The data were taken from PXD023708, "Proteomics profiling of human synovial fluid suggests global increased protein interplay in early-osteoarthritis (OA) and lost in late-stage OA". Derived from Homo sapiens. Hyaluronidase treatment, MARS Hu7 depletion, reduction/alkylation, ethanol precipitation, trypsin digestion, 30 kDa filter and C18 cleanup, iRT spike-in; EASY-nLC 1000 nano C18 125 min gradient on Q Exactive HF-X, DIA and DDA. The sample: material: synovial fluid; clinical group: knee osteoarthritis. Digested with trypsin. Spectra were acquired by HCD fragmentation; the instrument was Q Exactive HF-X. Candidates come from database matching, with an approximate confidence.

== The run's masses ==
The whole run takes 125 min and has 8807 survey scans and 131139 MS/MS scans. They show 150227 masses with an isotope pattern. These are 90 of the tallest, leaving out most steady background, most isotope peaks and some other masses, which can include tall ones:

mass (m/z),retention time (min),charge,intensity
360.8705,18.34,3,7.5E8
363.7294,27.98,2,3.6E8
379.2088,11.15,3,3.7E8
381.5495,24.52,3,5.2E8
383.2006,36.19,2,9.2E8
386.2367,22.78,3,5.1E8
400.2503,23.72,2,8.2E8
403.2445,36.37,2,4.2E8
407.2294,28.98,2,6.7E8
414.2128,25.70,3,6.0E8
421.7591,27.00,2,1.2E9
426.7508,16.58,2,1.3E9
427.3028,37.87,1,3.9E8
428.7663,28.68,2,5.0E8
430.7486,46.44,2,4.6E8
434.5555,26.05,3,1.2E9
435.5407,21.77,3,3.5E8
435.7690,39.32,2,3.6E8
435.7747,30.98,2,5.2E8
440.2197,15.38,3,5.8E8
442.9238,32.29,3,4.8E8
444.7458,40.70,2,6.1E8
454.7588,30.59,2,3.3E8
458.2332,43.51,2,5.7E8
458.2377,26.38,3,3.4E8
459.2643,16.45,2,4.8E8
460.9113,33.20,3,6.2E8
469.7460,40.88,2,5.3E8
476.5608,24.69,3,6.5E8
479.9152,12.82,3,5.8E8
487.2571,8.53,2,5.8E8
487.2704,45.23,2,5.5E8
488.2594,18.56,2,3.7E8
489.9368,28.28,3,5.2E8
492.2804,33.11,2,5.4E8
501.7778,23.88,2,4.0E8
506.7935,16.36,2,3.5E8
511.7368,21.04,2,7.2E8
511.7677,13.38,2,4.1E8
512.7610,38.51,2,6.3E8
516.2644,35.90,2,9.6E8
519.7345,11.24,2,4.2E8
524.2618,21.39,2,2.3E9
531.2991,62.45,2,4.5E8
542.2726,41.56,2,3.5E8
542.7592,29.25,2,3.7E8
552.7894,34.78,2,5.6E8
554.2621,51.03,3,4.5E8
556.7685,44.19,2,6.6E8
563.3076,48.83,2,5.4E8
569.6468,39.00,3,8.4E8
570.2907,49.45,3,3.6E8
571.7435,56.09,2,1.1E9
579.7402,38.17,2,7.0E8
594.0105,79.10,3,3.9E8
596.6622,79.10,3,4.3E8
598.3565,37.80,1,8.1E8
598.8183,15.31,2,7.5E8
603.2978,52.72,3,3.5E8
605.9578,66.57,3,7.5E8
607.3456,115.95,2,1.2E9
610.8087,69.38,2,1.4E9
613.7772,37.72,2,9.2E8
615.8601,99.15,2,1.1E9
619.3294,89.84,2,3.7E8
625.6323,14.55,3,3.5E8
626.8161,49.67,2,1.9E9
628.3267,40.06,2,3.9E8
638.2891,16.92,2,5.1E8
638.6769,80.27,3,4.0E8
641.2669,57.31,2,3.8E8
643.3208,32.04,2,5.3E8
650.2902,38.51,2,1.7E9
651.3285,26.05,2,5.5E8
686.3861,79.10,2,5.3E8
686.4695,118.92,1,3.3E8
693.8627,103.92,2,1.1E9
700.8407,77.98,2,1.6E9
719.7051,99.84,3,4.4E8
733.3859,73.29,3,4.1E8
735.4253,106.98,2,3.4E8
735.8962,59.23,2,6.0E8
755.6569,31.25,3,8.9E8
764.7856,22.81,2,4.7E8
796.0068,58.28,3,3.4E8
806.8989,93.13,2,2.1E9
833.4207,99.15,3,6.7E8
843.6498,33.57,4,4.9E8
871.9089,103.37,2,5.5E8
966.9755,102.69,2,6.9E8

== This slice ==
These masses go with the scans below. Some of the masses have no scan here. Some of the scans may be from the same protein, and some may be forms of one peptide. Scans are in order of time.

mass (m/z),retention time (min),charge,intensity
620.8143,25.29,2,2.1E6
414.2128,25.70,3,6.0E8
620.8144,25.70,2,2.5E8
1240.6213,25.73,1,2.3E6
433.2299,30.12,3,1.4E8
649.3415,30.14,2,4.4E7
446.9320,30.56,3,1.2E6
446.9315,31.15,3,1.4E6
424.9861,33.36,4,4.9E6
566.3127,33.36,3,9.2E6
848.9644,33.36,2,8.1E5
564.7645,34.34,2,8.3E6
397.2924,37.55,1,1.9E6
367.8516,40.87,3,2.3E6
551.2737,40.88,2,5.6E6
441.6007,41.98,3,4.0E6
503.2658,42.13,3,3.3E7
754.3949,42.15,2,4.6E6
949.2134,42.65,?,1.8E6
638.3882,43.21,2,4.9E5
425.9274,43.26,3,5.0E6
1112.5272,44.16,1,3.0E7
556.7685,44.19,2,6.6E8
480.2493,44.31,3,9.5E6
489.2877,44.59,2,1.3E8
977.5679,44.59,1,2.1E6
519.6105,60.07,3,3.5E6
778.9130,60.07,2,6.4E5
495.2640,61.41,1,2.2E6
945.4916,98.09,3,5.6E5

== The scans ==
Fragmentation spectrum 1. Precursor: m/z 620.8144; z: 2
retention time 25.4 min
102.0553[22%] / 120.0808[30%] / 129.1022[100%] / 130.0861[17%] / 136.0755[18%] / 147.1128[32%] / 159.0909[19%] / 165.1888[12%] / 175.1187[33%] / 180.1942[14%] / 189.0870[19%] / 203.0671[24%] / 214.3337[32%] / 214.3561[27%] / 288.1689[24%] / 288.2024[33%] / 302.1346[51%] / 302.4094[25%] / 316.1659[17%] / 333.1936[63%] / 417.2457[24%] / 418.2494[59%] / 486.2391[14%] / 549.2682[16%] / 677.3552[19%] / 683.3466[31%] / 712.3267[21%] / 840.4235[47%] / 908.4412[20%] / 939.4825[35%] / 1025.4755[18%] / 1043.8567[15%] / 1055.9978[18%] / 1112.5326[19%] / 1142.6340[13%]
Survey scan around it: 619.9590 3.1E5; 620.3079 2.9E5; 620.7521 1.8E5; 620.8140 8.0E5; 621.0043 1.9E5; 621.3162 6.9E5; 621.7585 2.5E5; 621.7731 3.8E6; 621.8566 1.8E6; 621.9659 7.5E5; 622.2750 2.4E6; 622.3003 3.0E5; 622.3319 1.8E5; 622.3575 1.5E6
Peak identities: 147.1128 (y1 +K), 677.3552 (y5), 840.4235 (y6 +Y), 939.4825 (y7 +V), 203.0671 (b2 +SD), 302.1346 (b3 +V), 129.1022 (y1-H2O), 130.0861 (y1-NH3), 136.0755 (immonium Y), 159.0909 (immonium W)
What it could be:
1. SDVVYTDWKK | 0.70
2. KSDVVYTDWK | 0.20
Another sequence also explains some of the peaks.
From: Alpha-1-acid glycoprotein 1 (ORM1, P02763), if the peptide is right

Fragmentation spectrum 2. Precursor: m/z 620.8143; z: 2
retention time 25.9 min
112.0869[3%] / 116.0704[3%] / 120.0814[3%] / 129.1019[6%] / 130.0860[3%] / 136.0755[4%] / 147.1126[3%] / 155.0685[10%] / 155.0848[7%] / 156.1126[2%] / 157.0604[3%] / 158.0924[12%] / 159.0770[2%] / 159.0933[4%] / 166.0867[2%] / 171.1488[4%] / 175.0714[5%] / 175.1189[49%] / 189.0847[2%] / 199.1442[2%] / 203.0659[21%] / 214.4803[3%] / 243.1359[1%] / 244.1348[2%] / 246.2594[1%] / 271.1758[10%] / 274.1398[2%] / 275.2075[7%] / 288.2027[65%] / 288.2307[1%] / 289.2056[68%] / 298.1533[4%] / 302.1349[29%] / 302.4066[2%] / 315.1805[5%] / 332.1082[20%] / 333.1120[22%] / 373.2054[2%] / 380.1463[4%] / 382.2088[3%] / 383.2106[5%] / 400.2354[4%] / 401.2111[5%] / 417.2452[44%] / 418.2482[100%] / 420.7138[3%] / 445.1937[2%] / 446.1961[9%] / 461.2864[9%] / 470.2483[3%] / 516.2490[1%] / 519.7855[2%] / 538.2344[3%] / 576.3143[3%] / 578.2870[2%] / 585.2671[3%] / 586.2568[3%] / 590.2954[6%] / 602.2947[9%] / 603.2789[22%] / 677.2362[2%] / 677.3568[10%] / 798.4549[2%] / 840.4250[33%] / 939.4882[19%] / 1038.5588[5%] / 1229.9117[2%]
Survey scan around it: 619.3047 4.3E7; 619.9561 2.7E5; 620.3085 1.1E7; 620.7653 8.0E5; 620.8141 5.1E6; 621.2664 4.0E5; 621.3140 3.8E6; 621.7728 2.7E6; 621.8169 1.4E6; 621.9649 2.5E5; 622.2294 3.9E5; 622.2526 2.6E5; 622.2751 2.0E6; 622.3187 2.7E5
Peak identities: 147.1126 (y1 +K), 275.2075 (y2 +K), 461.2864 (y3 +W), 576.3143 (y4 +D), 677.3568 (y5 +T), 840.4250 (y6 +Y), 420.7138 (y6^2), 939.4882 (y7 +V), 470.2483 (y7^2), 1038.5588 (y8 +V), 519.7855 (y8^2), 203.0659 (b2 +SD), 302.1349 (b3 +V), 129.1019 (y1-H2O), 130.0860 (y1-NH3), 175.0714 (a2), 274.1398 (a3), 380.1463 (int. YTD), 136.0755 (immonium Y), 159.0933 (immonium W)
What it could be:
1. SDVVYTDWKK | 0.99
From: Alpha-1-acid glycoprotein 1 (ORM1, P02763)

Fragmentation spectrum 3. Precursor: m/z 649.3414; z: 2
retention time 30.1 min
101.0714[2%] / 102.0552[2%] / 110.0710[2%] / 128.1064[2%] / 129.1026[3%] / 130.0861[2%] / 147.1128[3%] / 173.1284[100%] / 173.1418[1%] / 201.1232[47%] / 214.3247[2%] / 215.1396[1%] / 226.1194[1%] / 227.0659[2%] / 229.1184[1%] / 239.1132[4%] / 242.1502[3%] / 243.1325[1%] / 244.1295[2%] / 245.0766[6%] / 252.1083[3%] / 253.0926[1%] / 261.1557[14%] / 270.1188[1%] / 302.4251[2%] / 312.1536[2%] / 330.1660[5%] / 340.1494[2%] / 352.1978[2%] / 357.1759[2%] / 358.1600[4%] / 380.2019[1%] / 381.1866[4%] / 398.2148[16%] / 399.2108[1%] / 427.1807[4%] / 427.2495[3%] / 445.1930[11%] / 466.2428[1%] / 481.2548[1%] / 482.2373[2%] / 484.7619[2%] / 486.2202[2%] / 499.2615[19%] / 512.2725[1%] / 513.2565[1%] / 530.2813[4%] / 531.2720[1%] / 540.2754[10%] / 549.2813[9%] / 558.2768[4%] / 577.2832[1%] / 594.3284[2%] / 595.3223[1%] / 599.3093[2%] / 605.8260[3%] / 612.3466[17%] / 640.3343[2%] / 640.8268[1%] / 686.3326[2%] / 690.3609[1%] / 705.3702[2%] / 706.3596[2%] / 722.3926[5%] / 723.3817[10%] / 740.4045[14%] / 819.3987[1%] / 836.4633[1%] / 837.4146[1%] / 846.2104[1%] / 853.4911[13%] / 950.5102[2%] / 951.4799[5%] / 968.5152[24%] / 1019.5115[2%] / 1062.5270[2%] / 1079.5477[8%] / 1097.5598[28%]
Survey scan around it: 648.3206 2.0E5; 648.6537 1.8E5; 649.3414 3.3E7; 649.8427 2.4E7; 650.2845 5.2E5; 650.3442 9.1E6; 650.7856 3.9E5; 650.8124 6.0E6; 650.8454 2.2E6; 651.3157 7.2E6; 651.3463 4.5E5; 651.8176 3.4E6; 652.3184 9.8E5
Peak identities: 147.1128 (y1 +K), 261.1557 (y2 +N), 398.2148 (y3 +H), 499.2615 (y4 +T), 612.3466 (y5 +L), 740.4045 (y6 +Q), 853.4911 (y7 +L), 427.2495 (y7^2), 968.5152 (y8 +D), 484.7619 (y8^2), 1097.5598 (y9 +E), 549.2813 (y9^2), 605.8260 (y10^2 +L), 201.1232 (b2 +SL), 330.1660 (b3 +E), 445.1930 (b4 +D), 558.2768 (b5 +L), 686.3326 (b6 +Q), 129.1026 (y1-H2O), 130.0861 (y1-NH3), 244.1295 (y2-NH3), 380.2019 (y3-H2O), 381.1866 (y3-NH3), 481.2548 (y4-H2O), 482.2373 (y4-NH3), 595.3223 (y5-NH3), 722.3926 (y6-H2O), 723.3817 (y6-NH3), 836.4633 (y7-NH3), 950.5102 (y8-H2O), 1079.5477 (y9-H2O), 312.1536 (b3-H2O), 427.1807 (b4-H2O), 1019.5115 (b9-H2O), 173.1284 (a2), 530.2813 (a5), 640.3343 (parent-H2O^2), 640.8268 (parent-NH3^2), 215.1396 (int. LT), 227.0659 (int. ED-H2O), 229.1184 (int. DL), 239.1132 (int. TH), 242.1502 (int. LQ), 243.1325 (int. LE), 245.0766 (int. ED), 252.1083 (int. HN), 340.1494 (int. LED-H2O), 352.1978 (int. LTH), 357.1759 (int. DLQ), 358.1600 (int. LED), 466.2428 (int. LTHN), 486.2202 (int. EDLQ), 101.0714 (immonium Q), 102.0552 (immonium E), 110.0710 (immonium H)
What it could be:
1. SLEDLQLTHNK | 0.99
From: Lumican (LUM, P51884)

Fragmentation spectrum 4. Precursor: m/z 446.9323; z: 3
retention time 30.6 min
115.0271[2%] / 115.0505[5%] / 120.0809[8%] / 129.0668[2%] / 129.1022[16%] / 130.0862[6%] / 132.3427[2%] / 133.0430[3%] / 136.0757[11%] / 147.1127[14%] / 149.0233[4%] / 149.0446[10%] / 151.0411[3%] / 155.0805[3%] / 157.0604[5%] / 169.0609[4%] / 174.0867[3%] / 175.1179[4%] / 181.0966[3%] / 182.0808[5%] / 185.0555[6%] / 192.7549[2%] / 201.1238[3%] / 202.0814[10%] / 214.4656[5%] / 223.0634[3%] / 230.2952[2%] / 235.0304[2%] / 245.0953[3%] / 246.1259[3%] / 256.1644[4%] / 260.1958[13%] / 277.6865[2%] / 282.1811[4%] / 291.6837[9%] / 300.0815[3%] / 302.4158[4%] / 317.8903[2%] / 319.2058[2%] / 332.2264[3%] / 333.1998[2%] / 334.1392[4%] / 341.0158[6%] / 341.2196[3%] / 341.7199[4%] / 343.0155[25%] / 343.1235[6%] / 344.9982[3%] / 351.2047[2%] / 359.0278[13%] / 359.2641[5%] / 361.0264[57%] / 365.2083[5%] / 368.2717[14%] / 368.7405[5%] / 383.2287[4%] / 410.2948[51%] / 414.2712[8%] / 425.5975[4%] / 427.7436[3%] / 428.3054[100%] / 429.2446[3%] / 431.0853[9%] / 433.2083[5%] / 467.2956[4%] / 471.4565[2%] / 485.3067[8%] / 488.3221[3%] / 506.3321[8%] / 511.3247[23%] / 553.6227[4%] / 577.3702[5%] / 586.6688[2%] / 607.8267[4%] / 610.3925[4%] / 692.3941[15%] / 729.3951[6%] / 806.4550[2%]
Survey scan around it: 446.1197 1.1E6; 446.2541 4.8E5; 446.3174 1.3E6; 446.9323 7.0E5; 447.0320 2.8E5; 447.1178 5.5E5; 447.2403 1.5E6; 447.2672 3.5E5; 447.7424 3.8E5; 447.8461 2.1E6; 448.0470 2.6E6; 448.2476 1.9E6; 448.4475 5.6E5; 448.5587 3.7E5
Peak identities: 147.1127 (y1 +K), 260.1958 (y2 +I), 414.2712 (y4 +PG), 511.3247 (y5 +P), 256.1644 (y5^2), 610.3925 (y6 +V), 427.7436 (y8^2 +PM(ox)), 485.3067 (b4), 291.6837 (b5^2 +P), 729.3951 (b6 +M(ox)), 129.1022 (y1-H2O), 130.0862 (y1-NH3), 282.1811 (b2-NH3), 467.2956 (b4-H2O), 425.5975 (parent-CH4SO^3)
What it could be:
1. LK(cam)SVPM(ox)VPPGIK | 0.55
2. (cam)-LKSVPM(ox)VPPGIK | 0.20
3. another sequence or form | 0.25
Localization is not certain.
From: Lumican (LUM, P51884), if the peptide is right

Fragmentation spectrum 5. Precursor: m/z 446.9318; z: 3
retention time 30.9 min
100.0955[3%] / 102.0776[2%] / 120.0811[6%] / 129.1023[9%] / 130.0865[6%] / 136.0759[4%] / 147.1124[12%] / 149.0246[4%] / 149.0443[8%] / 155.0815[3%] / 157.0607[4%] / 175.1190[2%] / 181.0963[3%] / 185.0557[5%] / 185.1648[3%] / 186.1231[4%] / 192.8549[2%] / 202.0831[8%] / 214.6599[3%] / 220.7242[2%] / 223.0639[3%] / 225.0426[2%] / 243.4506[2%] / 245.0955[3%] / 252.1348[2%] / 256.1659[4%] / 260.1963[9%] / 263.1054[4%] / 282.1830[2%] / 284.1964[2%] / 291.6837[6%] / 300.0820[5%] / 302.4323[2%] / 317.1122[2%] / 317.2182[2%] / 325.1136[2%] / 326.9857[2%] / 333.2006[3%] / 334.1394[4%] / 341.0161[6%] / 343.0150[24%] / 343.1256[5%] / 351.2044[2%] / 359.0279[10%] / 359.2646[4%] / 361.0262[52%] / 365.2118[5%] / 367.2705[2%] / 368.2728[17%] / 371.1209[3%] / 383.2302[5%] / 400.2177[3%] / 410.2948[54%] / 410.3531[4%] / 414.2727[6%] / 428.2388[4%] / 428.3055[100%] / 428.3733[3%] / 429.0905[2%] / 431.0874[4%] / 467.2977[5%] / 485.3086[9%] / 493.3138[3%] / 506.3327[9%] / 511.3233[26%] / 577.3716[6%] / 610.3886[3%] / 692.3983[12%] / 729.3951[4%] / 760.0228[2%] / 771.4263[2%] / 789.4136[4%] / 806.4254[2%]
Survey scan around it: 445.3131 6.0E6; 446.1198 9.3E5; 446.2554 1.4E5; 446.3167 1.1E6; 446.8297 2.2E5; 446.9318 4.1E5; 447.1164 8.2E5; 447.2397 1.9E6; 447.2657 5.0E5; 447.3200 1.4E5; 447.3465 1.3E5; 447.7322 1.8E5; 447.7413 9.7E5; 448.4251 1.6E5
Peak identities: 147.1124 (y1 +K), 260.1963 (y2 +I), 317.2182 (y3 +G), 414.2727 (y4 +P), 511.3233 (y5 +P), 256.1659 (y5^2), 610.3886 (y6 +V), 485.3086 (b4), 291.6837 (b5^2 +P), 729.3951 (b6 +M(ox)), 129.1023 (y1-H2O), 130.0865 (y1-NH3), 282.1830 (b2-NH3), 467.2977 (b4-H2O)
What it could be:
1. LK(cam)SVPM(ox)VPPGIK | 0.50
2. (cam)-LKSVPM(ox)VPPGIK | 0.25
3. another sequence or form | 0.25
Localization is not certain.
From: Lumican (LUM, P51884), if the peptide is right

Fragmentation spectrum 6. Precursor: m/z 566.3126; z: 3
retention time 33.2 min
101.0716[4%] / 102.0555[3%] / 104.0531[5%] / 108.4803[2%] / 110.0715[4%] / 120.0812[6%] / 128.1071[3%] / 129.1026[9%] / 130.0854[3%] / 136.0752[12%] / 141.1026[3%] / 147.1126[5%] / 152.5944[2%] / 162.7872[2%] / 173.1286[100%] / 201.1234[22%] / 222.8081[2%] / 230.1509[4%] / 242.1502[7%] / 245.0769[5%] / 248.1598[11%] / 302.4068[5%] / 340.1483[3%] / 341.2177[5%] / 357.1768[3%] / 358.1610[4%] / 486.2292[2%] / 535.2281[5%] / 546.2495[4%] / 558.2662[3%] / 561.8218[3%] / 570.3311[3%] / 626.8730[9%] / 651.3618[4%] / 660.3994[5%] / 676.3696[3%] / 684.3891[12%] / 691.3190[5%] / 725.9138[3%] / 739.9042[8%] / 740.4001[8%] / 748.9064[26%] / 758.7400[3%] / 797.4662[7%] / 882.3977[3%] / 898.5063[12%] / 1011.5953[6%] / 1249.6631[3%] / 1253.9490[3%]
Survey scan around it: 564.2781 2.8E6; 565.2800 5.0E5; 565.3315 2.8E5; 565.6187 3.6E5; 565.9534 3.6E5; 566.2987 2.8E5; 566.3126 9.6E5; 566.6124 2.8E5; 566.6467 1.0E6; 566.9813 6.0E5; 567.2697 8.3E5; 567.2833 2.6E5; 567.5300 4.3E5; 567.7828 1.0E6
Compared with scan 3, this peptide measures about 399.25 Da heavier. The peaks in common include that scan's b2 and y1. Moved by the same mass, divided by the ion's charge: scan 3's y2 to 660.3994 (y5 here), y3 to 797.4662 (y6 here), y4 to 898.5063 (y7 here), y5 to 1011.5953 (y8 here), y7^2 to 626.8730 (y10^2 here).
Peak identities: 147.1126 (y1 +K), 248.1598 (y2 +T), 660.3994 (y5 +NK(cam)I), 797.4662 (y6 +H), 898.5063 (y7 +T), 1011.5953 (y8 +L), 570.3311 (y9^2 +Q), 626.8730 (y10^2 +L), 684.3891 (y11^2 +D), 748.9064 (y12^2 +E), 201.1234 (b2 +SL), 129.1026 (y1-H2O), 130.0854 (y1-NH3), 230.1509 (y2-H2O), 561.8218 (y9-NH3^2), 739.9042 (y12-H2O^2), 740.4001 (y12-NH3^2), 173.1286 (a2), 242.1502 (int. LQ), 245.0769 (int. ED), 340.1483 (int. LED-H2O), 357.1768 (int. DLQ), 358.1610 (int. LED), 101.0716 (immonium Q), 102.0555 (immonium E), 110.0715 (immonium H)
What it could be:
1. SLEDLQLTHNK(cam)ITK | 0.70
2. another sequence or form | 0.30
From: Lumican (LUM, P51884), if the peptide is right

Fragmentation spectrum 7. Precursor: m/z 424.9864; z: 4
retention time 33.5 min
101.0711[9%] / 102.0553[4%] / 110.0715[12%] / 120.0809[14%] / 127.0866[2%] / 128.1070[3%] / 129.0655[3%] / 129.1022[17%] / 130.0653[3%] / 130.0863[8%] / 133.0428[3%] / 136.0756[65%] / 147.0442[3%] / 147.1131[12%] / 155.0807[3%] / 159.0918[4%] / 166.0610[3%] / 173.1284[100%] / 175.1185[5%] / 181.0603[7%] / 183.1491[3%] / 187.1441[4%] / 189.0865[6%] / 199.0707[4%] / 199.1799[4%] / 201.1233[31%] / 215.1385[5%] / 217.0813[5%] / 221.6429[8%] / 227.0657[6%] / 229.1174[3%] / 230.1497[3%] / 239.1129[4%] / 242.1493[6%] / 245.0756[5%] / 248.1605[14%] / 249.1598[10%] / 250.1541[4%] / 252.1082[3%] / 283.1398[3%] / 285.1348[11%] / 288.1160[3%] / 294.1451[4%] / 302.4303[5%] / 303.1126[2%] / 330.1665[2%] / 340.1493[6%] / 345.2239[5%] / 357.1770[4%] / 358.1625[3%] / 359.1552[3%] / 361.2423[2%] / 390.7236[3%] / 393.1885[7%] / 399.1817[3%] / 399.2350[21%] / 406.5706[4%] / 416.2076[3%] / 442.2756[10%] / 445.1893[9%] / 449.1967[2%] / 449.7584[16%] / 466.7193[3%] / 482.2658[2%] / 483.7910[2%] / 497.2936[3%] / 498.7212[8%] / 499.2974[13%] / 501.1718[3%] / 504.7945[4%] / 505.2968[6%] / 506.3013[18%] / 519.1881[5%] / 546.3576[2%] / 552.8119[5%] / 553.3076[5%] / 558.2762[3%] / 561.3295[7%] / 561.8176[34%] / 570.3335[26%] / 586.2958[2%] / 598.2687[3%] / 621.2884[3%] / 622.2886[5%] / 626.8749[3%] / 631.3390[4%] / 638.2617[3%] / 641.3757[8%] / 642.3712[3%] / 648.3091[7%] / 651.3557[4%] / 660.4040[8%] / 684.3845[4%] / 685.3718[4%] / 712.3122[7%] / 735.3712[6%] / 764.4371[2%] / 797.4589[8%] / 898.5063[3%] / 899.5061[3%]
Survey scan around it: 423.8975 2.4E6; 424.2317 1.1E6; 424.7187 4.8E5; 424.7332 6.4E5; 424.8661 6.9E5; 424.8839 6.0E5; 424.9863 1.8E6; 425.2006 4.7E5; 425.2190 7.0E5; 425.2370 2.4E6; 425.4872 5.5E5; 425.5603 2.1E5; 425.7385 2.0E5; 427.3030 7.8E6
Compared with scan 3, the neutral mass is about 399.25 Da heavier. The peaks in common include that scan's b2, b3, b4, b5 and y1. Moved by the same mass, divided by the ion's charge: scan 3's y2 to 660.4040 (y5 here), y3 to 797.4589 (y6 here), y4 to 898.5063 (y7 here), y7^2 to 626.8749 (y10^2 here), y8^2 to 684.3845 (y11^2 here).
Peak identities: 147.1131 (y1 +K), 248.1605 (y2 +T), 361.2423 (y3 +I), 546.3576 (y4 +K(cam)), 660.4040 (y5 +N), 797.4589 (y6 +H), 399.2350 (y6^2), 898.5063 (y7 +T), 449.7584 (y7^2), 506.3013 (y8^2 +L), 570.3335 (y9^2 +Q), 626.8749 (y10^2 +L), 684.3845 (y11^2 +D), 201.1233 (b2 +SL), 330.1665 (b3 +E), 445.1893 (b4 +D), 558.2762 (b5 +L), 129.1022 (y1-H2O), 130.0863 (y1-NH3), 230.1497 (y2-H2O), 390.7236 (y6-NH3^2), 497.2936 (y8-H2O^2), 561.3295 (y9-H2O^2), 561.8176 (y9-NH3^2), 173.1284 (a2), 187.1441 (int. LT-CO), 215.1385 (int. LT), 217.0813 (int. ED-CO), 227.0657 (int. ED-H2O), 229.1174 (int. DL), 239.1129 (int. TH), 242.1493 (int. LQ), 245.0756 (int. ED), 252.1082 (int. HN), 340.1493 (int. LED-H2O), 357.1770 (int. DLQ), 358.1625 (int. LED), 101.0711 (immonium Q), 102.0553 (immonium E), 110.0715 (immonium H), 899.5061 (y7 iso1)
What it could be:
1. SLEDLQLTHNK(cam)ITK | 0.90
From: Lumican (LUM, P51884)

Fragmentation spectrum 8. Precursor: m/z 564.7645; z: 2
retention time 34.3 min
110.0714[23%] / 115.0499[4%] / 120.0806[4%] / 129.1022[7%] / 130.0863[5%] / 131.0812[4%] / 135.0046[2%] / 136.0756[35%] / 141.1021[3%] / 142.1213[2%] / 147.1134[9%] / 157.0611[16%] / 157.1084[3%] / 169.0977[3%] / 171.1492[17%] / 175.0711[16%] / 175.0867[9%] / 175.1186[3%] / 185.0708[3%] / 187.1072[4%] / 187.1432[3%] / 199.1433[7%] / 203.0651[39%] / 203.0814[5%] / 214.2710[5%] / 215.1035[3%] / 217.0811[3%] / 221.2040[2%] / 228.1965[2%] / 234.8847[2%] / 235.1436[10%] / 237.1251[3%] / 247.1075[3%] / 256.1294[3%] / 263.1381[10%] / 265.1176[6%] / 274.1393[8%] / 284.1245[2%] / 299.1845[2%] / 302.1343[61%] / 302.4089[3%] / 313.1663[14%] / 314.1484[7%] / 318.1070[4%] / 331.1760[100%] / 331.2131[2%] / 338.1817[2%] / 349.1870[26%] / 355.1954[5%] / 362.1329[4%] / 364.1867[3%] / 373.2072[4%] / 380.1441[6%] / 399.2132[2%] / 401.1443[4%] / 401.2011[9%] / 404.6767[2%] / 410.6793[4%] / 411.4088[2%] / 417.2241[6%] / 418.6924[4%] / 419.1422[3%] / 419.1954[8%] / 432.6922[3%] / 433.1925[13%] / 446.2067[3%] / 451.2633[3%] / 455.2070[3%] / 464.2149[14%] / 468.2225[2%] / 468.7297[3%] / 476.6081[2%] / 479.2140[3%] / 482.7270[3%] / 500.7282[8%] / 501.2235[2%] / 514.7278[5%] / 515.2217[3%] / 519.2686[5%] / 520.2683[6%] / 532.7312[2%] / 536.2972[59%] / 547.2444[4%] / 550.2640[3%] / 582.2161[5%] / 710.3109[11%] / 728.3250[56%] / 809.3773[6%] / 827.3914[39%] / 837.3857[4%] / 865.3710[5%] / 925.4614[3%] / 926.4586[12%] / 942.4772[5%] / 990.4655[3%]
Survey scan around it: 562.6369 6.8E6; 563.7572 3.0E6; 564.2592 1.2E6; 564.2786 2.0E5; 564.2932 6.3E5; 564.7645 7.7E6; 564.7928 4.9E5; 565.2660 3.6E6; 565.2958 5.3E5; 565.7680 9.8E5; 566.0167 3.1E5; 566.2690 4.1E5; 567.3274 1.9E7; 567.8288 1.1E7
Compared with scan 2, the neutral mass is about 112.10 Da lighter. The peaks in common include that scan's b2, b3 and y1. Shifted by that mass: scan 2's y3 to 349.1870 (y2 here), y4 to 464.2149 (y3 here), y6 to 728.3250 (y5 here), y7 to 827.3914 (y6 here), y8 to 926.4586 (y7 here).
Peak identities: 147.1134 (y1 +K), 349.1870 (y2 +W(ox)), 464.2149 (y3 +D), 728.3250 (y5 +YT), 827.3914 (y6 +V), 926.4586 (y7 +V), 203.0651 (b2 +SD), 302.1343 (b3 +V), 401.2011 (b4 +V), 129.1022 (y1-H2O), 130.0863 (y1-NH3), 331.1760 (y2-H2O), 446.2067 (y3-H2O), 547.2444 (y4-H2O), 710.3109 (y5-H2O), 809.3773 (y6-H2O), 284.1245 (b3-H2O), 175.0711 (a2), 274.1393 (a3), 373.2072 (a4), 171.1492 (int. VV-CO), 187.1072 (int. DV-CO), 199.1433 (int. VV), 215.1035 (int. DV), 217.0811 (int. TD), 235.1436 (int. VY-CO), 237.1251 (int. YT-CO), 247.1075 (int. YT-H2O), 263.1381 (int. VY), 265.1176 (int. YT), 318.1070 (int. DW(ox)), 362.1329 (int. YTD-H2O), 364.1867 (int. VYT), 380.1441 (int. YTD), 479.2140 (int. VYTD), 582.2161 (int. YTDW(ox)), 136.0756 (immonium Y)
What it could be:
1. SDVVYTDW(ox)K | 0.90
From: Alpha-1-acid glycoprotein 1 (ORM1, P02763)

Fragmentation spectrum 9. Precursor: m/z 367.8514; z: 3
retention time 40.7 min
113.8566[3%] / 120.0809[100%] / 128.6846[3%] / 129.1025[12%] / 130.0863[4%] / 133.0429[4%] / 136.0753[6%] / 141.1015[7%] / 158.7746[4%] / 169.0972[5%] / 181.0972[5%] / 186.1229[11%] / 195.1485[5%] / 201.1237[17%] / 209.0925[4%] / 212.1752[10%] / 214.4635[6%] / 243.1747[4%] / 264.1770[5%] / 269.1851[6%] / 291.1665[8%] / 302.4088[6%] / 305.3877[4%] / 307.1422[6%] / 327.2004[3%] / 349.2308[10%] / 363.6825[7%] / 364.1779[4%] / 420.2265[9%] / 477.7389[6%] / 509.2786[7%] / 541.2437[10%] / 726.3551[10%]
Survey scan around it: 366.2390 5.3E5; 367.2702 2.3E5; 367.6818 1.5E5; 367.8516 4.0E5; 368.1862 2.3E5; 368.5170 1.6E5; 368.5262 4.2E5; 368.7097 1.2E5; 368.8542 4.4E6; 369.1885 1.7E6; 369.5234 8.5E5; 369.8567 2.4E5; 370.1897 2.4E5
Peak identities: 307.1422 (y2 +C(cam)K), 541.2437 (y4 +SF), 726.3551 (y5 +K(cam)), 363.6825 (y5^2), 420.2265 (y6^2 +I), 477.7389 (y7^2 +D), 129.1025 (y1-H2O), 130.0863 (y1-NH3), 120.0809 (immonium F), 133.0429 (immonium C(cam))
What it could be:
1. FDIK(cam)SFC(cam)K | 0.90
From: Lumican (LUM, P51884)

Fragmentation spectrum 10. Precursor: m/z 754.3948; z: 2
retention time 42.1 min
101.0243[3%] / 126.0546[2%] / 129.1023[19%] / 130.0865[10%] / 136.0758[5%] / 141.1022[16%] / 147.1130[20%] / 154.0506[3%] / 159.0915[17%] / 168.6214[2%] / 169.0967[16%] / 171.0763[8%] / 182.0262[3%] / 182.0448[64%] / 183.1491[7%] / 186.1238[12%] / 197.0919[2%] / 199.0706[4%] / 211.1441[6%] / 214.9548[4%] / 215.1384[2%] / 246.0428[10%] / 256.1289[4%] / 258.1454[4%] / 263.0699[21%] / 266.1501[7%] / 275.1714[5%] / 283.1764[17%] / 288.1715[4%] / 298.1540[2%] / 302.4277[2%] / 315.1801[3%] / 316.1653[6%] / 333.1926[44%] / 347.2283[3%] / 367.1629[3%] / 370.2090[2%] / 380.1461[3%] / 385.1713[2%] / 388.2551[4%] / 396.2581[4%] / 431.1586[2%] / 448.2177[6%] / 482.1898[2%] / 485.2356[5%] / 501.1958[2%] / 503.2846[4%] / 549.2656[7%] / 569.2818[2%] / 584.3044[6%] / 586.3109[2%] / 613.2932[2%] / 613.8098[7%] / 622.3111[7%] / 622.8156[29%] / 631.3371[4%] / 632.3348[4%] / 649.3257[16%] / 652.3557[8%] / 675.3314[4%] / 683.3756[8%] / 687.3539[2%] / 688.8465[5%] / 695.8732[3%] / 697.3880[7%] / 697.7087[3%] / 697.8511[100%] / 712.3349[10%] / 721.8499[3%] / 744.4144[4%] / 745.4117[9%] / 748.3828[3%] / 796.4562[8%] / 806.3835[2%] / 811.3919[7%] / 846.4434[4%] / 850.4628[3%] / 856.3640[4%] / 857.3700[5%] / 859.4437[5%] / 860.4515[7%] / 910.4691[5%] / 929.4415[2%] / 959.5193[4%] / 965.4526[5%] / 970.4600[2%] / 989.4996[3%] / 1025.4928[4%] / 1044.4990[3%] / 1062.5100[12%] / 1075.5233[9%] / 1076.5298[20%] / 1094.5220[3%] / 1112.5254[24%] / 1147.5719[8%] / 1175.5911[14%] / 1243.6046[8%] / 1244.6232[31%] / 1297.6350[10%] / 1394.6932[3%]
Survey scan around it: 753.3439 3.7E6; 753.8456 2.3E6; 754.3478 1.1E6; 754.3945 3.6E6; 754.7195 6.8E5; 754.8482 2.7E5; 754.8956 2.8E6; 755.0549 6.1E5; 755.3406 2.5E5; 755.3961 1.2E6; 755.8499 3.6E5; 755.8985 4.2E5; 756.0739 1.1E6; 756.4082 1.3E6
Peak identities: 147.1130 (y1 +K), 333.1926 (y2 +W), 448.2177 (y3 +D), 549.2656 (y4 +T), 712.3349 (y5 +Y), 811.3919 (y6 +V), 910.4691 (y7 +V), 1025.4928 (y8 +D), 1112.5254 (y9 +S), 1297.6350 (y10 +K(cam)), 649.3257 (y10^2), 1394.6932 (y11 +P), 697.8511 (y11^2), 211.1441 (b2 +IP), 396.2581 (b3 +K(cam)), 697.3880 (b6 +SDV), 796.4562 (b7 +V), 959.5193 (b8 +Y), 1175.5911 (b10 +TD), 129.1023 (y1-H2O), 130.0865 (y1-NH3), 315.1801 (y2-H2O), 316.1653 (y2-NH3), 1094.5220 (y9-H2O), 688.8465 (y11-H2O^2), 183.1491 (a2), 283.1764 (int. PK(cam)), 370.2090 (int. PK(cam)S), 380.1461 (int. YTD), 485.2356 (int. PK(cam)SD), 584.3044 (int. PK(cam)SDV), 683.3756 (int. PK(cam)SDVV), 136.0758 (immonium Y), 159.0915 (immonium W)
What it could be:
1. IPK(cam)SDVVYTDWK | 0.90
From: Alpha-1-acid glycoprotein 1 (ORM1, P02763)

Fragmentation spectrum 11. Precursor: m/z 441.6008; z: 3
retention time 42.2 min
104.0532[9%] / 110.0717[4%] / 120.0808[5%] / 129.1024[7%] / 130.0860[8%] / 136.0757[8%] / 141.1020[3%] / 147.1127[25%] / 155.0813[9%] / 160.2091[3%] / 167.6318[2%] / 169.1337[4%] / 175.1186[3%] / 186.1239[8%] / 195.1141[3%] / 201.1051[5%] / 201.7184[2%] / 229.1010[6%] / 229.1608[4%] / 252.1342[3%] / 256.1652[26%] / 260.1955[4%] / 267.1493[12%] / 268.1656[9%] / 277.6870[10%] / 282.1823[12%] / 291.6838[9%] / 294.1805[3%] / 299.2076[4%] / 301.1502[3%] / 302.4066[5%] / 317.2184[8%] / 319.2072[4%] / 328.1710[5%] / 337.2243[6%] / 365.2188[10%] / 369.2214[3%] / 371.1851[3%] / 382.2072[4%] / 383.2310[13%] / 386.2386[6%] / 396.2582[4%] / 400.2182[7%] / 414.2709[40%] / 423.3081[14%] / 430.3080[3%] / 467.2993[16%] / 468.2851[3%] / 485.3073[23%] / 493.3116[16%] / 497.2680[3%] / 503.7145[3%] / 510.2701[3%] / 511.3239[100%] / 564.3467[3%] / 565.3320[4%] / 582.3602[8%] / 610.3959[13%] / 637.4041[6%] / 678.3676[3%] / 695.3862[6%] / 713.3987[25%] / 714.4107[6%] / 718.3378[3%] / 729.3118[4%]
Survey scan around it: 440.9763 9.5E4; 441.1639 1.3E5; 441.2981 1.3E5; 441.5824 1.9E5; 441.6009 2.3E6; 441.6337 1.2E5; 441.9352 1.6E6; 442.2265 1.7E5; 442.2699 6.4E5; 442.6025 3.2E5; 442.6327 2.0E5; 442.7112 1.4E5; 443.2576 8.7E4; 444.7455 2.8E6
Peak identities: 147.1127 (y1 +K), 260.1955 (y2 +I), 317.2184 (y3 +G), 414.2709 (y4 +P), 511.3239 (y5 +P), 256.1652 (y5^2), 610.3959 (y6 +V), 299.2076 (b2 +LK(cam)), 386.2386 (b3 +S), 485.3073 (b4 +V), 582.3602 (b5 +P), 291.6838 (b5^2), 713.3987 (b6 +M), 129.1024 (y1-H2O), 130.0860 (y1-NH3), 396.2582 (y4-H2O), 282.1823 (b2-NH3), 141.1020 (b2-H2O^2), 467.2993 (b4-H2O), 468.2851 (b4-NH3), 564.3467 (b5-H2O), 565.3320 (b5-NH3), 695.3862 (b6-H2O), 155.0813 (int. PG), 195.1141 (int. PP), 201.1051 (int. PM-CO), 229.1010 (int. PM), 252.1342 (int. PPG), 268.1656 (int. PGI), 294.1805 (int. VPP), 328.1710 (int. VPM), 365.2188 (int. PPGI), 104.0532 (immonium M)
What it could be:
1. LK(cam)SVPMVPPGIK | 0.40
2. (cam)-LKSVPMVPPGIK | 0.30
3. another sequence or form | 0.30
Localization is not certain.
From: Lumican (LUM, P51884), if the peptide is right

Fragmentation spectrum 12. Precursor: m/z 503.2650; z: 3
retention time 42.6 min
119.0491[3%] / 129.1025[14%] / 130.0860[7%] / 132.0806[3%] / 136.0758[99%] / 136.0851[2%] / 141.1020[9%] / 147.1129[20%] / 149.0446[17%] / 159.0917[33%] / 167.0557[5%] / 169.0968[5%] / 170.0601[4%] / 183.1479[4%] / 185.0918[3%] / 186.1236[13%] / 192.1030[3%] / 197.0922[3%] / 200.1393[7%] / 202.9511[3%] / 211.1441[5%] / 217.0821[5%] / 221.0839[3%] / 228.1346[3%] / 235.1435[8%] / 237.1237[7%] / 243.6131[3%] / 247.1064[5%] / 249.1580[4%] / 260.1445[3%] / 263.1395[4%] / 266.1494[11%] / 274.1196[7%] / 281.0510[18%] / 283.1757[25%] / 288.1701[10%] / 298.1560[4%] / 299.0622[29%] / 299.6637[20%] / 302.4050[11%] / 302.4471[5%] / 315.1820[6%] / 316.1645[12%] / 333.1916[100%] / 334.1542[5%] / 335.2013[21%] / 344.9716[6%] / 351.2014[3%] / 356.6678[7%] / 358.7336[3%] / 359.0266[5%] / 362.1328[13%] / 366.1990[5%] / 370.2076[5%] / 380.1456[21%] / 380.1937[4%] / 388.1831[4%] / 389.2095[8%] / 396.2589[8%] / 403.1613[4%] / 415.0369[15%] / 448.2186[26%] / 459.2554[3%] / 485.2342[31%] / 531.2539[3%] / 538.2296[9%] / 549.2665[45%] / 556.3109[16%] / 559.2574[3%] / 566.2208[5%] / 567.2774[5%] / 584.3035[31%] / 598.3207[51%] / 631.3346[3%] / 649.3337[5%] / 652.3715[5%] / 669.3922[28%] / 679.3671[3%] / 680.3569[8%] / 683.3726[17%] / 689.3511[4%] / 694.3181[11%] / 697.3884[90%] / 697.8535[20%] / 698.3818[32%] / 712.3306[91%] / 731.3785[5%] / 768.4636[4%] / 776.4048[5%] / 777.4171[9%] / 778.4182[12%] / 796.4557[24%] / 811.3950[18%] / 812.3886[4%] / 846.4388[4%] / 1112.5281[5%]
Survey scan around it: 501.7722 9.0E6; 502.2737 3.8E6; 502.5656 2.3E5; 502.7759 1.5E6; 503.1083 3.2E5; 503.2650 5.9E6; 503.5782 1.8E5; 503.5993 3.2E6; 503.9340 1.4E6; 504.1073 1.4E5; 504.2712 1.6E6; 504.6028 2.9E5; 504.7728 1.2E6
The same neutral mass as scan 10, in a different charge state and at about the same time. The peaks in common include scan 10's y1, y2, y3, y4, y5, y6, y9 and y11^2.
Peak identities: 147.1129 (y1 +K), 333.1916 (y2 +W), 448.2186 (y3 +D), 549.2665 (y4 +T), 712.3306 (y5 +Y), 356.6678 (y5^2), 811.3950 (y6 +V), 1112.5281 (y9 +SDV), 697.8535 (y11^2 +PK(cam)), 211.1441 (b2 +IP), 396.2589 (b3 +K(cam)), 598.3207 (b5 +SD), 299.6637 (b5^2), 697.3884 (b6 +V), 796.4557 (b7 +V), 129.1025 (y1-H2O), 130.0860 (y1-NH3), 315.1820 (y2-H2O), 316.1645 (y2-NH3), 531.2539 (y4-H2O), 694.3181 (y5-H2O), 680.3569 (b6-NH3), 183.1479 (a2), 669.3922 (a6), 768.4636 (a7), 217.0821 (int. TD), 235.1435 (int. VY-CO), 263.1395 (int. VY), 283.1757 (int. PK(cam)), 362.1328 (int. YTD-H2O), 370.2076 (int. PK(cam)S), 380.1456 (int. YTD), 388.1831 (int. K(cam)SD), 403.1613 (int. TDW), 485.2342 (int. PK(cam)SD), 566.2208 (int. YTDW), 584.3035 (int. PK(cam)SDV), 683.3726 (int. PK(cam)SDVV), 136.0758 (immonium Y), 159.0917 (immonium W)
What it could be:
1. IPK(cam)SDVVYTDWK | 0.90
From: Alpha-1-acid glycoprotein 1 (ORM1, P02763)

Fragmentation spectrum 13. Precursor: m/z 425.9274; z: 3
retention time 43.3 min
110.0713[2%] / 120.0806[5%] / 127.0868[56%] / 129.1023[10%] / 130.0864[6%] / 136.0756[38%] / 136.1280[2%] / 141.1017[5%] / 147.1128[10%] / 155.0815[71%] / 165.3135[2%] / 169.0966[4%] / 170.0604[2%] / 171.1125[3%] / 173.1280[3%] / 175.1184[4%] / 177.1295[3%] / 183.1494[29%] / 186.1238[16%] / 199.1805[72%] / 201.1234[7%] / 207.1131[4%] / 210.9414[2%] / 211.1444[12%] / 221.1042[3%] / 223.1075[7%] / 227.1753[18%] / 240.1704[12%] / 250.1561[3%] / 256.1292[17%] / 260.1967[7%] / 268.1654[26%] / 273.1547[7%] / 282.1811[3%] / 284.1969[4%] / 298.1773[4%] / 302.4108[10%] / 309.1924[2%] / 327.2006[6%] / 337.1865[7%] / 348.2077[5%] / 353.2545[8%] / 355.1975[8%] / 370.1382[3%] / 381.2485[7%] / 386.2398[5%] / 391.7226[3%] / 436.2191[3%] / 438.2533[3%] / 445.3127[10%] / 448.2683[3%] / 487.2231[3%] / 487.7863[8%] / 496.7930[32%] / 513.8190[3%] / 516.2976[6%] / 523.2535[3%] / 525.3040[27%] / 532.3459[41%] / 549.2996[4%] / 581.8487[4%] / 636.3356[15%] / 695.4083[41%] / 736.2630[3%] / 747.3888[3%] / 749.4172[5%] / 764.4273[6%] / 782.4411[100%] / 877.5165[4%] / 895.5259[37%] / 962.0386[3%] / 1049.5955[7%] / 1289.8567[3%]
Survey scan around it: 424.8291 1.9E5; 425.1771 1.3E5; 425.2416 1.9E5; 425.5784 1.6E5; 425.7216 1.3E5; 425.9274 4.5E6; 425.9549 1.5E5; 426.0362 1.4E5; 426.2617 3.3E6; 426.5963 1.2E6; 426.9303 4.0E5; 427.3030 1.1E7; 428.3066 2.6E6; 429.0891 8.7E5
Peak identities: 147.1128 (y1 +K), 260.1967 (y2 +I), 445.3127 (y3 +K(cam)), 532.3459 (y4 +S), 695.4083 (y5 +Y), 348.2077 (y5^2), 782.4411 (y6 +S), 391.7226 (y6^2), 895.5259 (y7 +L), 448.2683 (y7^2), 496.7930 (y8^2 +P), 1049.5955 (y9 +G), 525.3040 (y9^2), 581.8487 (y10^2 +L), 227.1753 (b2 +IL), 284.1969 (b3 +G), 381.2485 (b4 +P), 129.1023 (y1-H2O), 130.0864 (y1-NH3), 764.4273 (y6-H2O), 877.5165 (y7-H2O), 487.7863 (y8-H2O^2), 516.2976 (y9-H2O^2), 199.1805 (a2), 353.2545 (a4), 127.0868 (int. GP-CO), 155.0815 (int. GP), 171.1125 (int. LG), 173.1280 (int. LS-CO), 183.1494 (int. PL-CO), 201.1234 (int. LS), 211.1444 (int. PL), 268.1654 (int. LGP), 273.1547 (int. SK(cam)), 298.1773 (int. PLS), 355.1975 (int. GPLS), 386.2398 (int. SK(cam)I), 436.2191 (int. YSK(cam)), 523.2535 (int. SYSK(cam)), 549.2996 (int. YSK(cam)I), 136.0756 (immonium Y)
What it could be:
1. ILGPLSYSK(cam)IK | 0.90
From: Lumican (LUM, P51884)

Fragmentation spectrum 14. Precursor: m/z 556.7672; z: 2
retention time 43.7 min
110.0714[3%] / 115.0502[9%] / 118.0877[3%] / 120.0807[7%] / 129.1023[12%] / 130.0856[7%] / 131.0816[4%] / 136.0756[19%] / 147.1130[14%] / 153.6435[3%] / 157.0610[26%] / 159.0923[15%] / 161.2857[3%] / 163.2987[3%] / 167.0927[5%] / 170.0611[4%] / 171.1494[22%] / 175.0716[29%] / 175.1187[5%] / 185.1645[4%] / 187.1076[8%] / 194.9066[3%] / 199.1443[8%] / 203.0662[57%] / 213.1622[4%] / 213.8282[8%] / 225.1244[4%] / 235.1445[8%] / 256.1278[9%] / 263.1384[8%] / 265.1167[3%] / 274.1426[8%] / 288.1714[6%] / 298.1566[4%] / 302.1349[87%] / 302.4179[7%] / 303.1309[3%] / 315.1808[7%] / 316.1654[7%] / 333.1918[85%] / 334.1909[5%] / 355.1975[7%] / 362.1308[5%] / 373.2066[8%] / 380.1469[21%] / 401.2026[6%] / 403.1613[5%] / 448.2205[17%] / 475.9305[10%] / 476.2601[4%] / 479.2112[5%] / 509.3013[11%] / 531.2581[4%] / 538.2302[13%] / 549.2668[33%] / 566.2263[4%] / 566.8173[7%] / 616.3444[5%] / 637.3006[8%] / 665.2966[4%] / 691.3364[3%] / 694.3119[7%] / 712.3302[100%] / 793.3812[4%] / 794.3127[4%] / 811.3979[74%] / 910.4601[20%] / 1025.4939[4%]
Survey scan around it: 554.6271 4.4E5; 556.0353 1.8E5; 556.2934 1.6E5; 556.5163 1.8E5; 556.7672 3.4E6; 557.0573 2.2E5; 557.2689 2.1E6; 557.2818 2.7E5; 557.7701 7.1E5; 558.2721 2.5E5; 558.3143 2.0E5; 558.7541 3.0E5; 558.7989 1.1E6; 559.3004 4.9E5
Relative to scan 8, the neutral mass is about 15.99 Da lighter. Shared peaks include scan 8's b2, b3, b4 and y1. Shifted by that mass: scan 8's y2 to 333.1918, y3 to 448.2205, y5 to 712.3302, y6 to 811.3979, y7 to 910.4601.
Peak identities: 147.1130 (y1 +K), 333.1918 (y2 +W), 448.2205 (y3 +D), 549.2668 (y4 +T), 712.3302 (y5 +Y), 811.3979 (y6 +V), 910.4601 (y7 +V), 1025.4939 (y8 +D), 203.0662 (b2 +SD), 302.1349 (b3 +V), 401.2026 (b4 +V), 129.1023 (y1-H2O), 130.0856 (y1-NH3), 315.1808 (y2-H2O), 316.1654 (y2-NH3), 531.2581 (y4-H2O), 793.3812 (y6-H2O), 175.0716 (a2), 274.1426 (a3), 373.2066 (a4), 171.1494 (int. VV-CO), 199.1443 (int. VV), 235.1445 (int. VY-CO), 263.1384 (int. VY), 265.1167 (int. YT), 380.1469 (int. YTD), 403.1613 (int. TDW), 479.2112 (int. VYTD), 566.2263 (int. YTDW), 136.0756 (immonium Y), 159.0923 (immonium W)
What it could be:
1. SDVVYTDWK | 0.99
From: Alpha-1-acid glycoprotein 1 (ORM1, P02763)

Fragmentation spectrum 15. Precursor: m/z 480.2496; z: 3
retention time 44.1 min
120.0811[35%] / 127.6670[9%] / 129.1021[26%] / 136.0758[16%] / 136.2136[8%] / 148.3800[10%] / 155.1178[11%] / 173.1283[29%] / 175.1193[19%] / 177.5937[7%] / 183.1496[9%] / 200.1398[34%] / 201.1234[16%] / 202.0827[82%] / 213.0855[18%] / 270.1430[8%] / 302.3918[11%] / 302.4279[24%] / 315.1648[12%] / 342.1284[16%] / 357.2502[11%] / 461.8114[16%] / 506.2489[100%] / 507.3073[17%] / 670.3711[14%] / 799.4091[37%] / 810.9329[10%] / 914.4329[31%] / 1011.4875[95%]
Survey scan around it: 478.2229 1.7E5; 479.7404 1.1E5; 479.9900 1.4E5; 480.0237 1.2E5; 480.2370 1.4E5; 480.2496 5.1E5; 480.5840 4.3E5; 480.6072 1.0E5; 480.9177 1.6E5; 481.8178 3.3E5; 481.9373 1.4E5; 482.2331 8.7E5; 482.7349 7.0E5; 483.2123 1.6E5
Peak identities: 175.1193 (y1 +R), 507.3073 (y3 +FK(cam)), 670.3711 (y4 +Y), 799.4091 (y5 +E), 914.4329 (y6 +D), 1011.4875 (y7 +P), 506.2489 (y7^2), 201.1234 (b2 +IS), 315.1648 (b3 +N), 173.1283 (a2), 202.0827 (int. SN), 213.0855 (int. PD), 342.1284 (int. PDE), 120.0811 (immonium F), 136.0758 (immonium Y)
What it could be:
1. ISNIPDEYFK(cam)R | 0.75
2. another sequence or form | 0.25
From: Lumican (LUM, P51884), if the peptide is right

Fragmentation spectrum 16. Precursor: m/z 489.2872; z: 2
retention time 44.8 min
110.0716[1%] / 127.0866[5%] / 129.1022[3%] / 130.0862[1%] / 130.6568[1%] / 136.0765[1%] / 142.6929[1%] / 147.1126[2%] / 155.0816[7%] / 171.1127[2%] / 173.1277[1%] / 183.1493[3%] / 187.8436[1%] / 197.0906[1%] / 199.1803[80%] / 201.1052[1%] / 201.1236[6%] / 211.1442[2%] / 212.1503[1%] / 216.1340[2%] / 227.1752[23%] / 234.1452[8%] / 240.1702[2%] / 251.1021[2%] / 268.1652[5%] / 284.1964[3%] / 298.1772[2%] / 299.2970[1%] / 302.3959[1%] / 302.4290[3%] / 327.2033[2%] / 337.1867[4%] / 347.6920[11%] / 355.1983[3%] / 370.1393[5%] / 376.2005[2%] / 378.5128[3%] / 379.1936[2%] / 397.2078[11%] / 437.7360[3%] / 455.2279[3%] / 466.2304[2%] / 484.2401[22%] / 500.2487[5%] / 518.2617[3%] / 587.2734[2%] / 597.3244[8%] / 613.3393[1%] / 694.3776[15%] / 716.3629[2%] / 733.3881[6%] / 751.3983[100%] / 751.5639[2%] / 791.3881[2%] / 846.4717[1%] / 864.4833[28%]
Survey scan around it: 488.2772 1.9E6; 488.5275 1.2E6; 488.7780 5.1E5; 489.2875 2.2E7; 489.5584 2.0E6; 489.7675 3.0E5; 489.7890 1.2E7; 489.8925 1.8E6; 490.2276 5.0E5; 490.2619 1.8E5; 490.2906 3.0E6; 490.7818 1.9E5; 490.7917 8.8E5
Relative to scan 13, this peptide measures about 298.20 Da lighter. Recurring here: scan 13's b2, b3 and y1. Shifted by that mass, divided by the ion's charge: that scan's y4 to 234.1452 (y2 here), y5 to 397.2078 (y3 here), y6 to 484.2401 (y4 here), y7 to 597.3244 (y5 here), y8^2 to 347.6920 (y6^2 here).
Peak identities: 147.1126 (y1 +K), 234.1452 (y2 +S), 397.2078 (y3 +Y), 484.2401 (y4 +S), 597.3244 (y5 +L), 694.3776 (y6 +P), 347.6920 (y6^2), 751.3983 (y7 +G), 376.2005 (y7^2), 864.4833 (y8 +L), 227.1752 (b2 +IL), 284.1964 (b3 +G), 129.1022 (y1-H2O), 130.0862 (y1-NH3), 216.1340 (y2-H2O), 379.1936 (y3-H2O), 466.2304 (y4-H2O), 733.3881 (y7-H2O), 846.4717 (y8-H2O), 199.1803 (a2), 127.0866 (int. GP-CO), 155.0816 (int. GP), 171.1127 (int. LG), 173.1277 (int. LS-CO), 183.1493 (int. PL-CO), 201.1236 (int. LS), 211.1442 (int. PL), 251.1021 (int. SY), 268.1652 (int. LGP), 298.1772 (int. PLS), 355.1983 (int. GPLS), 136.0765 (immonium Y)
What it could be:
1. ILGPLSYSK | 0.99
From: Lumican (LUM, P51884)

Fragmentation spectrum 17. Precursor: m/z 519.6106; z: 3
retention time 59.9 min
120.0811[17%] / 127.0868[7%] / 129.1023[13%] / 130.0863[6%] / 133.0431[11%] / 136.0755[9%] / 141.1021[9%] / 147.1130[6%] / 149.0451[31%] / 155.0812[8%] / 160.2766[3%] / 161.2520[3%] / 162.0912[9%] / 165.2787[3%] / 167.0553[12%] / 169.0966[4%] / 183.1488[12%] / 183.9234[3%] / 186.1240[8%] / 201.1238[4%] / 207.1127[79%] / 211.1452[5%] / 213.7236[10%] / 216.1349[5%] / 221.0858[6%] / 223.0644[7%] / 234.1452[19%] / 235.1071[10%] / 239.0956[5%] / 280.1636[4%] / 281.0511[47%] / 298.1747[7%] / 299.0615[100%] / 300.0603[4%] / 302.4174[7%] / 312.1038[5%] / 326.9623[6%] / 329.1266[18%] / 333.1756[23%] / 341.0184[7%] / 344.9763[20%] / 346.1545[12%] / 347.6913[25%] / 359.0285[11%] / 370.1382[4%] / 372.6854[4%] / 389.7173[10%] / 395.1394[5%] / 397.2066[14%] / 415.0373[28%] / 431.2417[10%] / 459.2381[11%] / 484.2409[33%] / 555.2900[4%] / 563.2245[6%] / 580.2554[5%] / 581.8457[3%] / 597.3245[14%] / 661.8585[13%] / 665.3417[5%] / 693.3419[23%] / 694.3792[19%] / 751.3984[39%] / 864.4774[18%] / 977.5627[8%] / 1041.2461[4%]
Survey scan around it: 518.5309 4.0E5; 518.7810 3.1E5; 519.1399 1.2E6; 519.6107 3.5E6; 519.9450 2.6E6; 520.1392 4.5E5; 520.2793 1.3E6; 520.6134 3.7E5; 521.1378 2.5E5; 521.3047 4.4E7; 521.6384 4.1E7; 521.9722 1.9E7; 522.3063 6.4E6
Compared with scan 16, the neutral mass is about 579.25 Da heavier. The peaks in common include that scan's y2, y3, y4, y5, y6, y6^2, y7 and y8.
Peak identities: 147.1130 (y1 +K), 234.1452 (y2 +S), 397.2066 (y3 +Y), 484.2409 (y4 +S), 597.3245 (y5 +L), 694.3792 (y6 +P), 347.6913 (y6^2), 751.3984 (y7 +G), 864.4774 (y8 +L), 977.5627 (y9 +I), 581.8457 (y10^2 +K(cam)), 661.8585 (y11^2 +C(cam)), 235.1071 (b2 +SF), 395.1394 (b3 +C(cam)), 580.2554 (b4 +K(cam)), 693.3419 (b5 +I), 129.1023 (y1-H2O), 130.0863 (y1-NH3), 216.1349 (y2-H2O), 563.2245 (b4-NH3), 207.1127 (a2), 665.3417 (a5), 127.0868 (int. GP-CO), 155.0812 (int. GP), 183.1488 (int. PL-CO), 201.1238 (int. LS), 211.1452 (int. PL), 280.1636 (int. PLS-H2O), 298.1747 (int. PLS), 346.1545 (int. C(cam)K(cam)), 459.2381 (int. C(cam)K(cam)I), 120.0811 (immonium F), 133.0431 (immonium C(cam)), 136.0755 (immonium Y)
What it could be:
1. SFC(cam)K(cam)ILGPLSYSK | 0.90
From: Lumican (LUM, P51884)

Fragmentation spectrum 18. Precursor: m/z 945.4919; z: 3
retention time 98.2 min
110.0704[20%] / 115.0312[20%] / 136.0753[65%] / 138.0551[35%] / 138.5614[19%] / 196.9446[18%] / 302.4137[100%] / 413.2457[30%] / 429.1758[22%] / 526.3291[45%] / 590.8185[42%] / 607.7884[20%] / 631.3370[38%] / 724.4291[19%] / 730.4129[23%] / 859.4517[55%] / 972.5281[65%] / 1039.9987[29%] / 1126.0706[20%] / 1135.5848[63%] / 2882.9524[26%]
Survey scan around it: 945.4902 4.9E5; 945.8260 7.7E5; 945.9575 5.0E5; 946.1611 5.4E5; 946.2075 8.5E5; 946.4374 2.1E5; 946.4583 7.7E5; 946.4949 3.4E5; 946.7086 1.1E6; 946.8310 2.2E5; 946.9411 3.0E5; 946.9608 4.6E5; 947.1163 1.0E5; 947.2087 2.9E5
Peak identities: 631.3370 (y5), 730.4129 (y6 +V), 859.4517 (y7 +E), 972.5281 (y8 +L), 1135.5848 (y9 +Y), 413.2457 (b3 +LK(cam)N), 526.3291 (b4 +I), 724.4291 (b6 +PT), 590.8185 (b10^2), 136.0753 (immonium Y)
What it could be:
1. LK(cam)NIPTVNENLENYYLEVNQLEK | 0.25
2. (cam)-LKNIPTVNENLENYYLEVNQLEK | 0.10
3. another sequence or form | 0.65
Localization is not certain.
From: Lumican (LUM, P51884), if the peptide is right

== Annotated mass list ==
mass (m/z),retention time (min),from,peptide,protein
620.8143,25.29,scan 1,SDVVYTDWKK (uncertain),"ORM1, if the peptide is right"
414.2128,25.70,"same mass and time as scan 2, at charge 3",SDVVYTDWKK,ORM1
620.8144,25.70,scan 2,SDVVYTDWKK,ORM1
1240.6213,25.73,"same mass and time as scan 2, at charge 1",SDVVYTDWKK,ORM1
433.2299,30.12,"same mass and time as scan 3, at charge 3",SLEDLQLTHNK,LUM
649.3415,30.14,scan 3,SLEDLQLTHNK,LUM
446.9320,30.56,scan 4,LK(cam)SVPM(ox)VPPGIK (uncertain),"LUM, if the peptide is right"
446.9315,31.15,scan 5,LK(cam)SVPM(ox)VPPGIK (only a guess),"LUM, if the peptide is right"
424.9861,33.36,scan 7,SLEDLQLTHNK(cam)ITK,LUM
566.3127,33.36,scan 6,SLEDLQLTHNK(cam)ITK (uncertain),"LUM, if the peptide is right"
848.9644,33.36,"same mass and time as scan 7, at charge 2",SLEDLQLTHNK(cam)ITK,LUM
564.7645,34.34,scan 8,SDVVYTDW(ox)K,ORM1
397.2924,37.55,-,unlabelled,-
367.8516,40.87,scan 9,FDIK(cam)SFC(cam)K,LUM
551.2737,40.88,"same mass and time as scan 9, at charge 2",FDIK(cam)SFC(cam)K,LUM
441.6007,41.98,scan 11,LK(cam)SVPMVPPGIK (only a guess),"LUM, if the peptide is right"
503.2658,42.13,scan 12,IPK(cam)SDVVYTDWK,ORM1
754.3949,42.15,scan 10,IPK(cam)SDVVYTDWK,ORM1
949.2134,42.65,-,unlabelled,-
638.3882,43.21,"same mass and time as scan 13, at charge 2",ILGPLSYSK(cam)IK,LUM
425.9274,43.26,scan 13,ILGPLSYSK(cam)IK,LUM
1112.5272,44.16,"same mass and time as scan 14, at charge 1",SDVVYTDWK,ORM1
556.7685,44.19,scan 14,SDVVYTDWK,ORM1
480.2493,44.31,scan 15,ISNIPDEYFK(cam)R (uncertain),"LUM, if the peptide is right"
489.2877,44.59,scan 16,ILGPLSYSK,LUM
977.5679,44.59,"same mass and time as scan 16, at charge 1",ILGPLSYSK,LUM
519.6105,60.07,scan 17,SFC(cam)K(cam)ILGPLSYSK,LUM
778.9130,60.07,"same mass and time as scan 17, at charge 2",SFC(cam)K(cam)ILGPLSYSK,LUM
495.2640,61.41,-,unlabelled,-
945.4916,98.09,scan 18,LK(cam)NIPTVNENLENYYLEVNQLEK (only a guess),"LUM, if the peptide is right"

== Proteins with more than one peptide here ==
- Scans 2, 8, 10, 12 and 14: 3 peptides of Alpha-1-acid glycoprotein 1 (ORM1, P02763). These scans cover residues 168-180 of its 201 residues. Scan 1 may belong here too.
- Scans 3, 7, 9, 13, 16 and 17: 6 peptides of Lumican (LUM, P51884). These scans cover residues 138-151 and 289-307 of its 338 residues. Scans 4, 5, 6, 11, 15 and 18 may belong here too.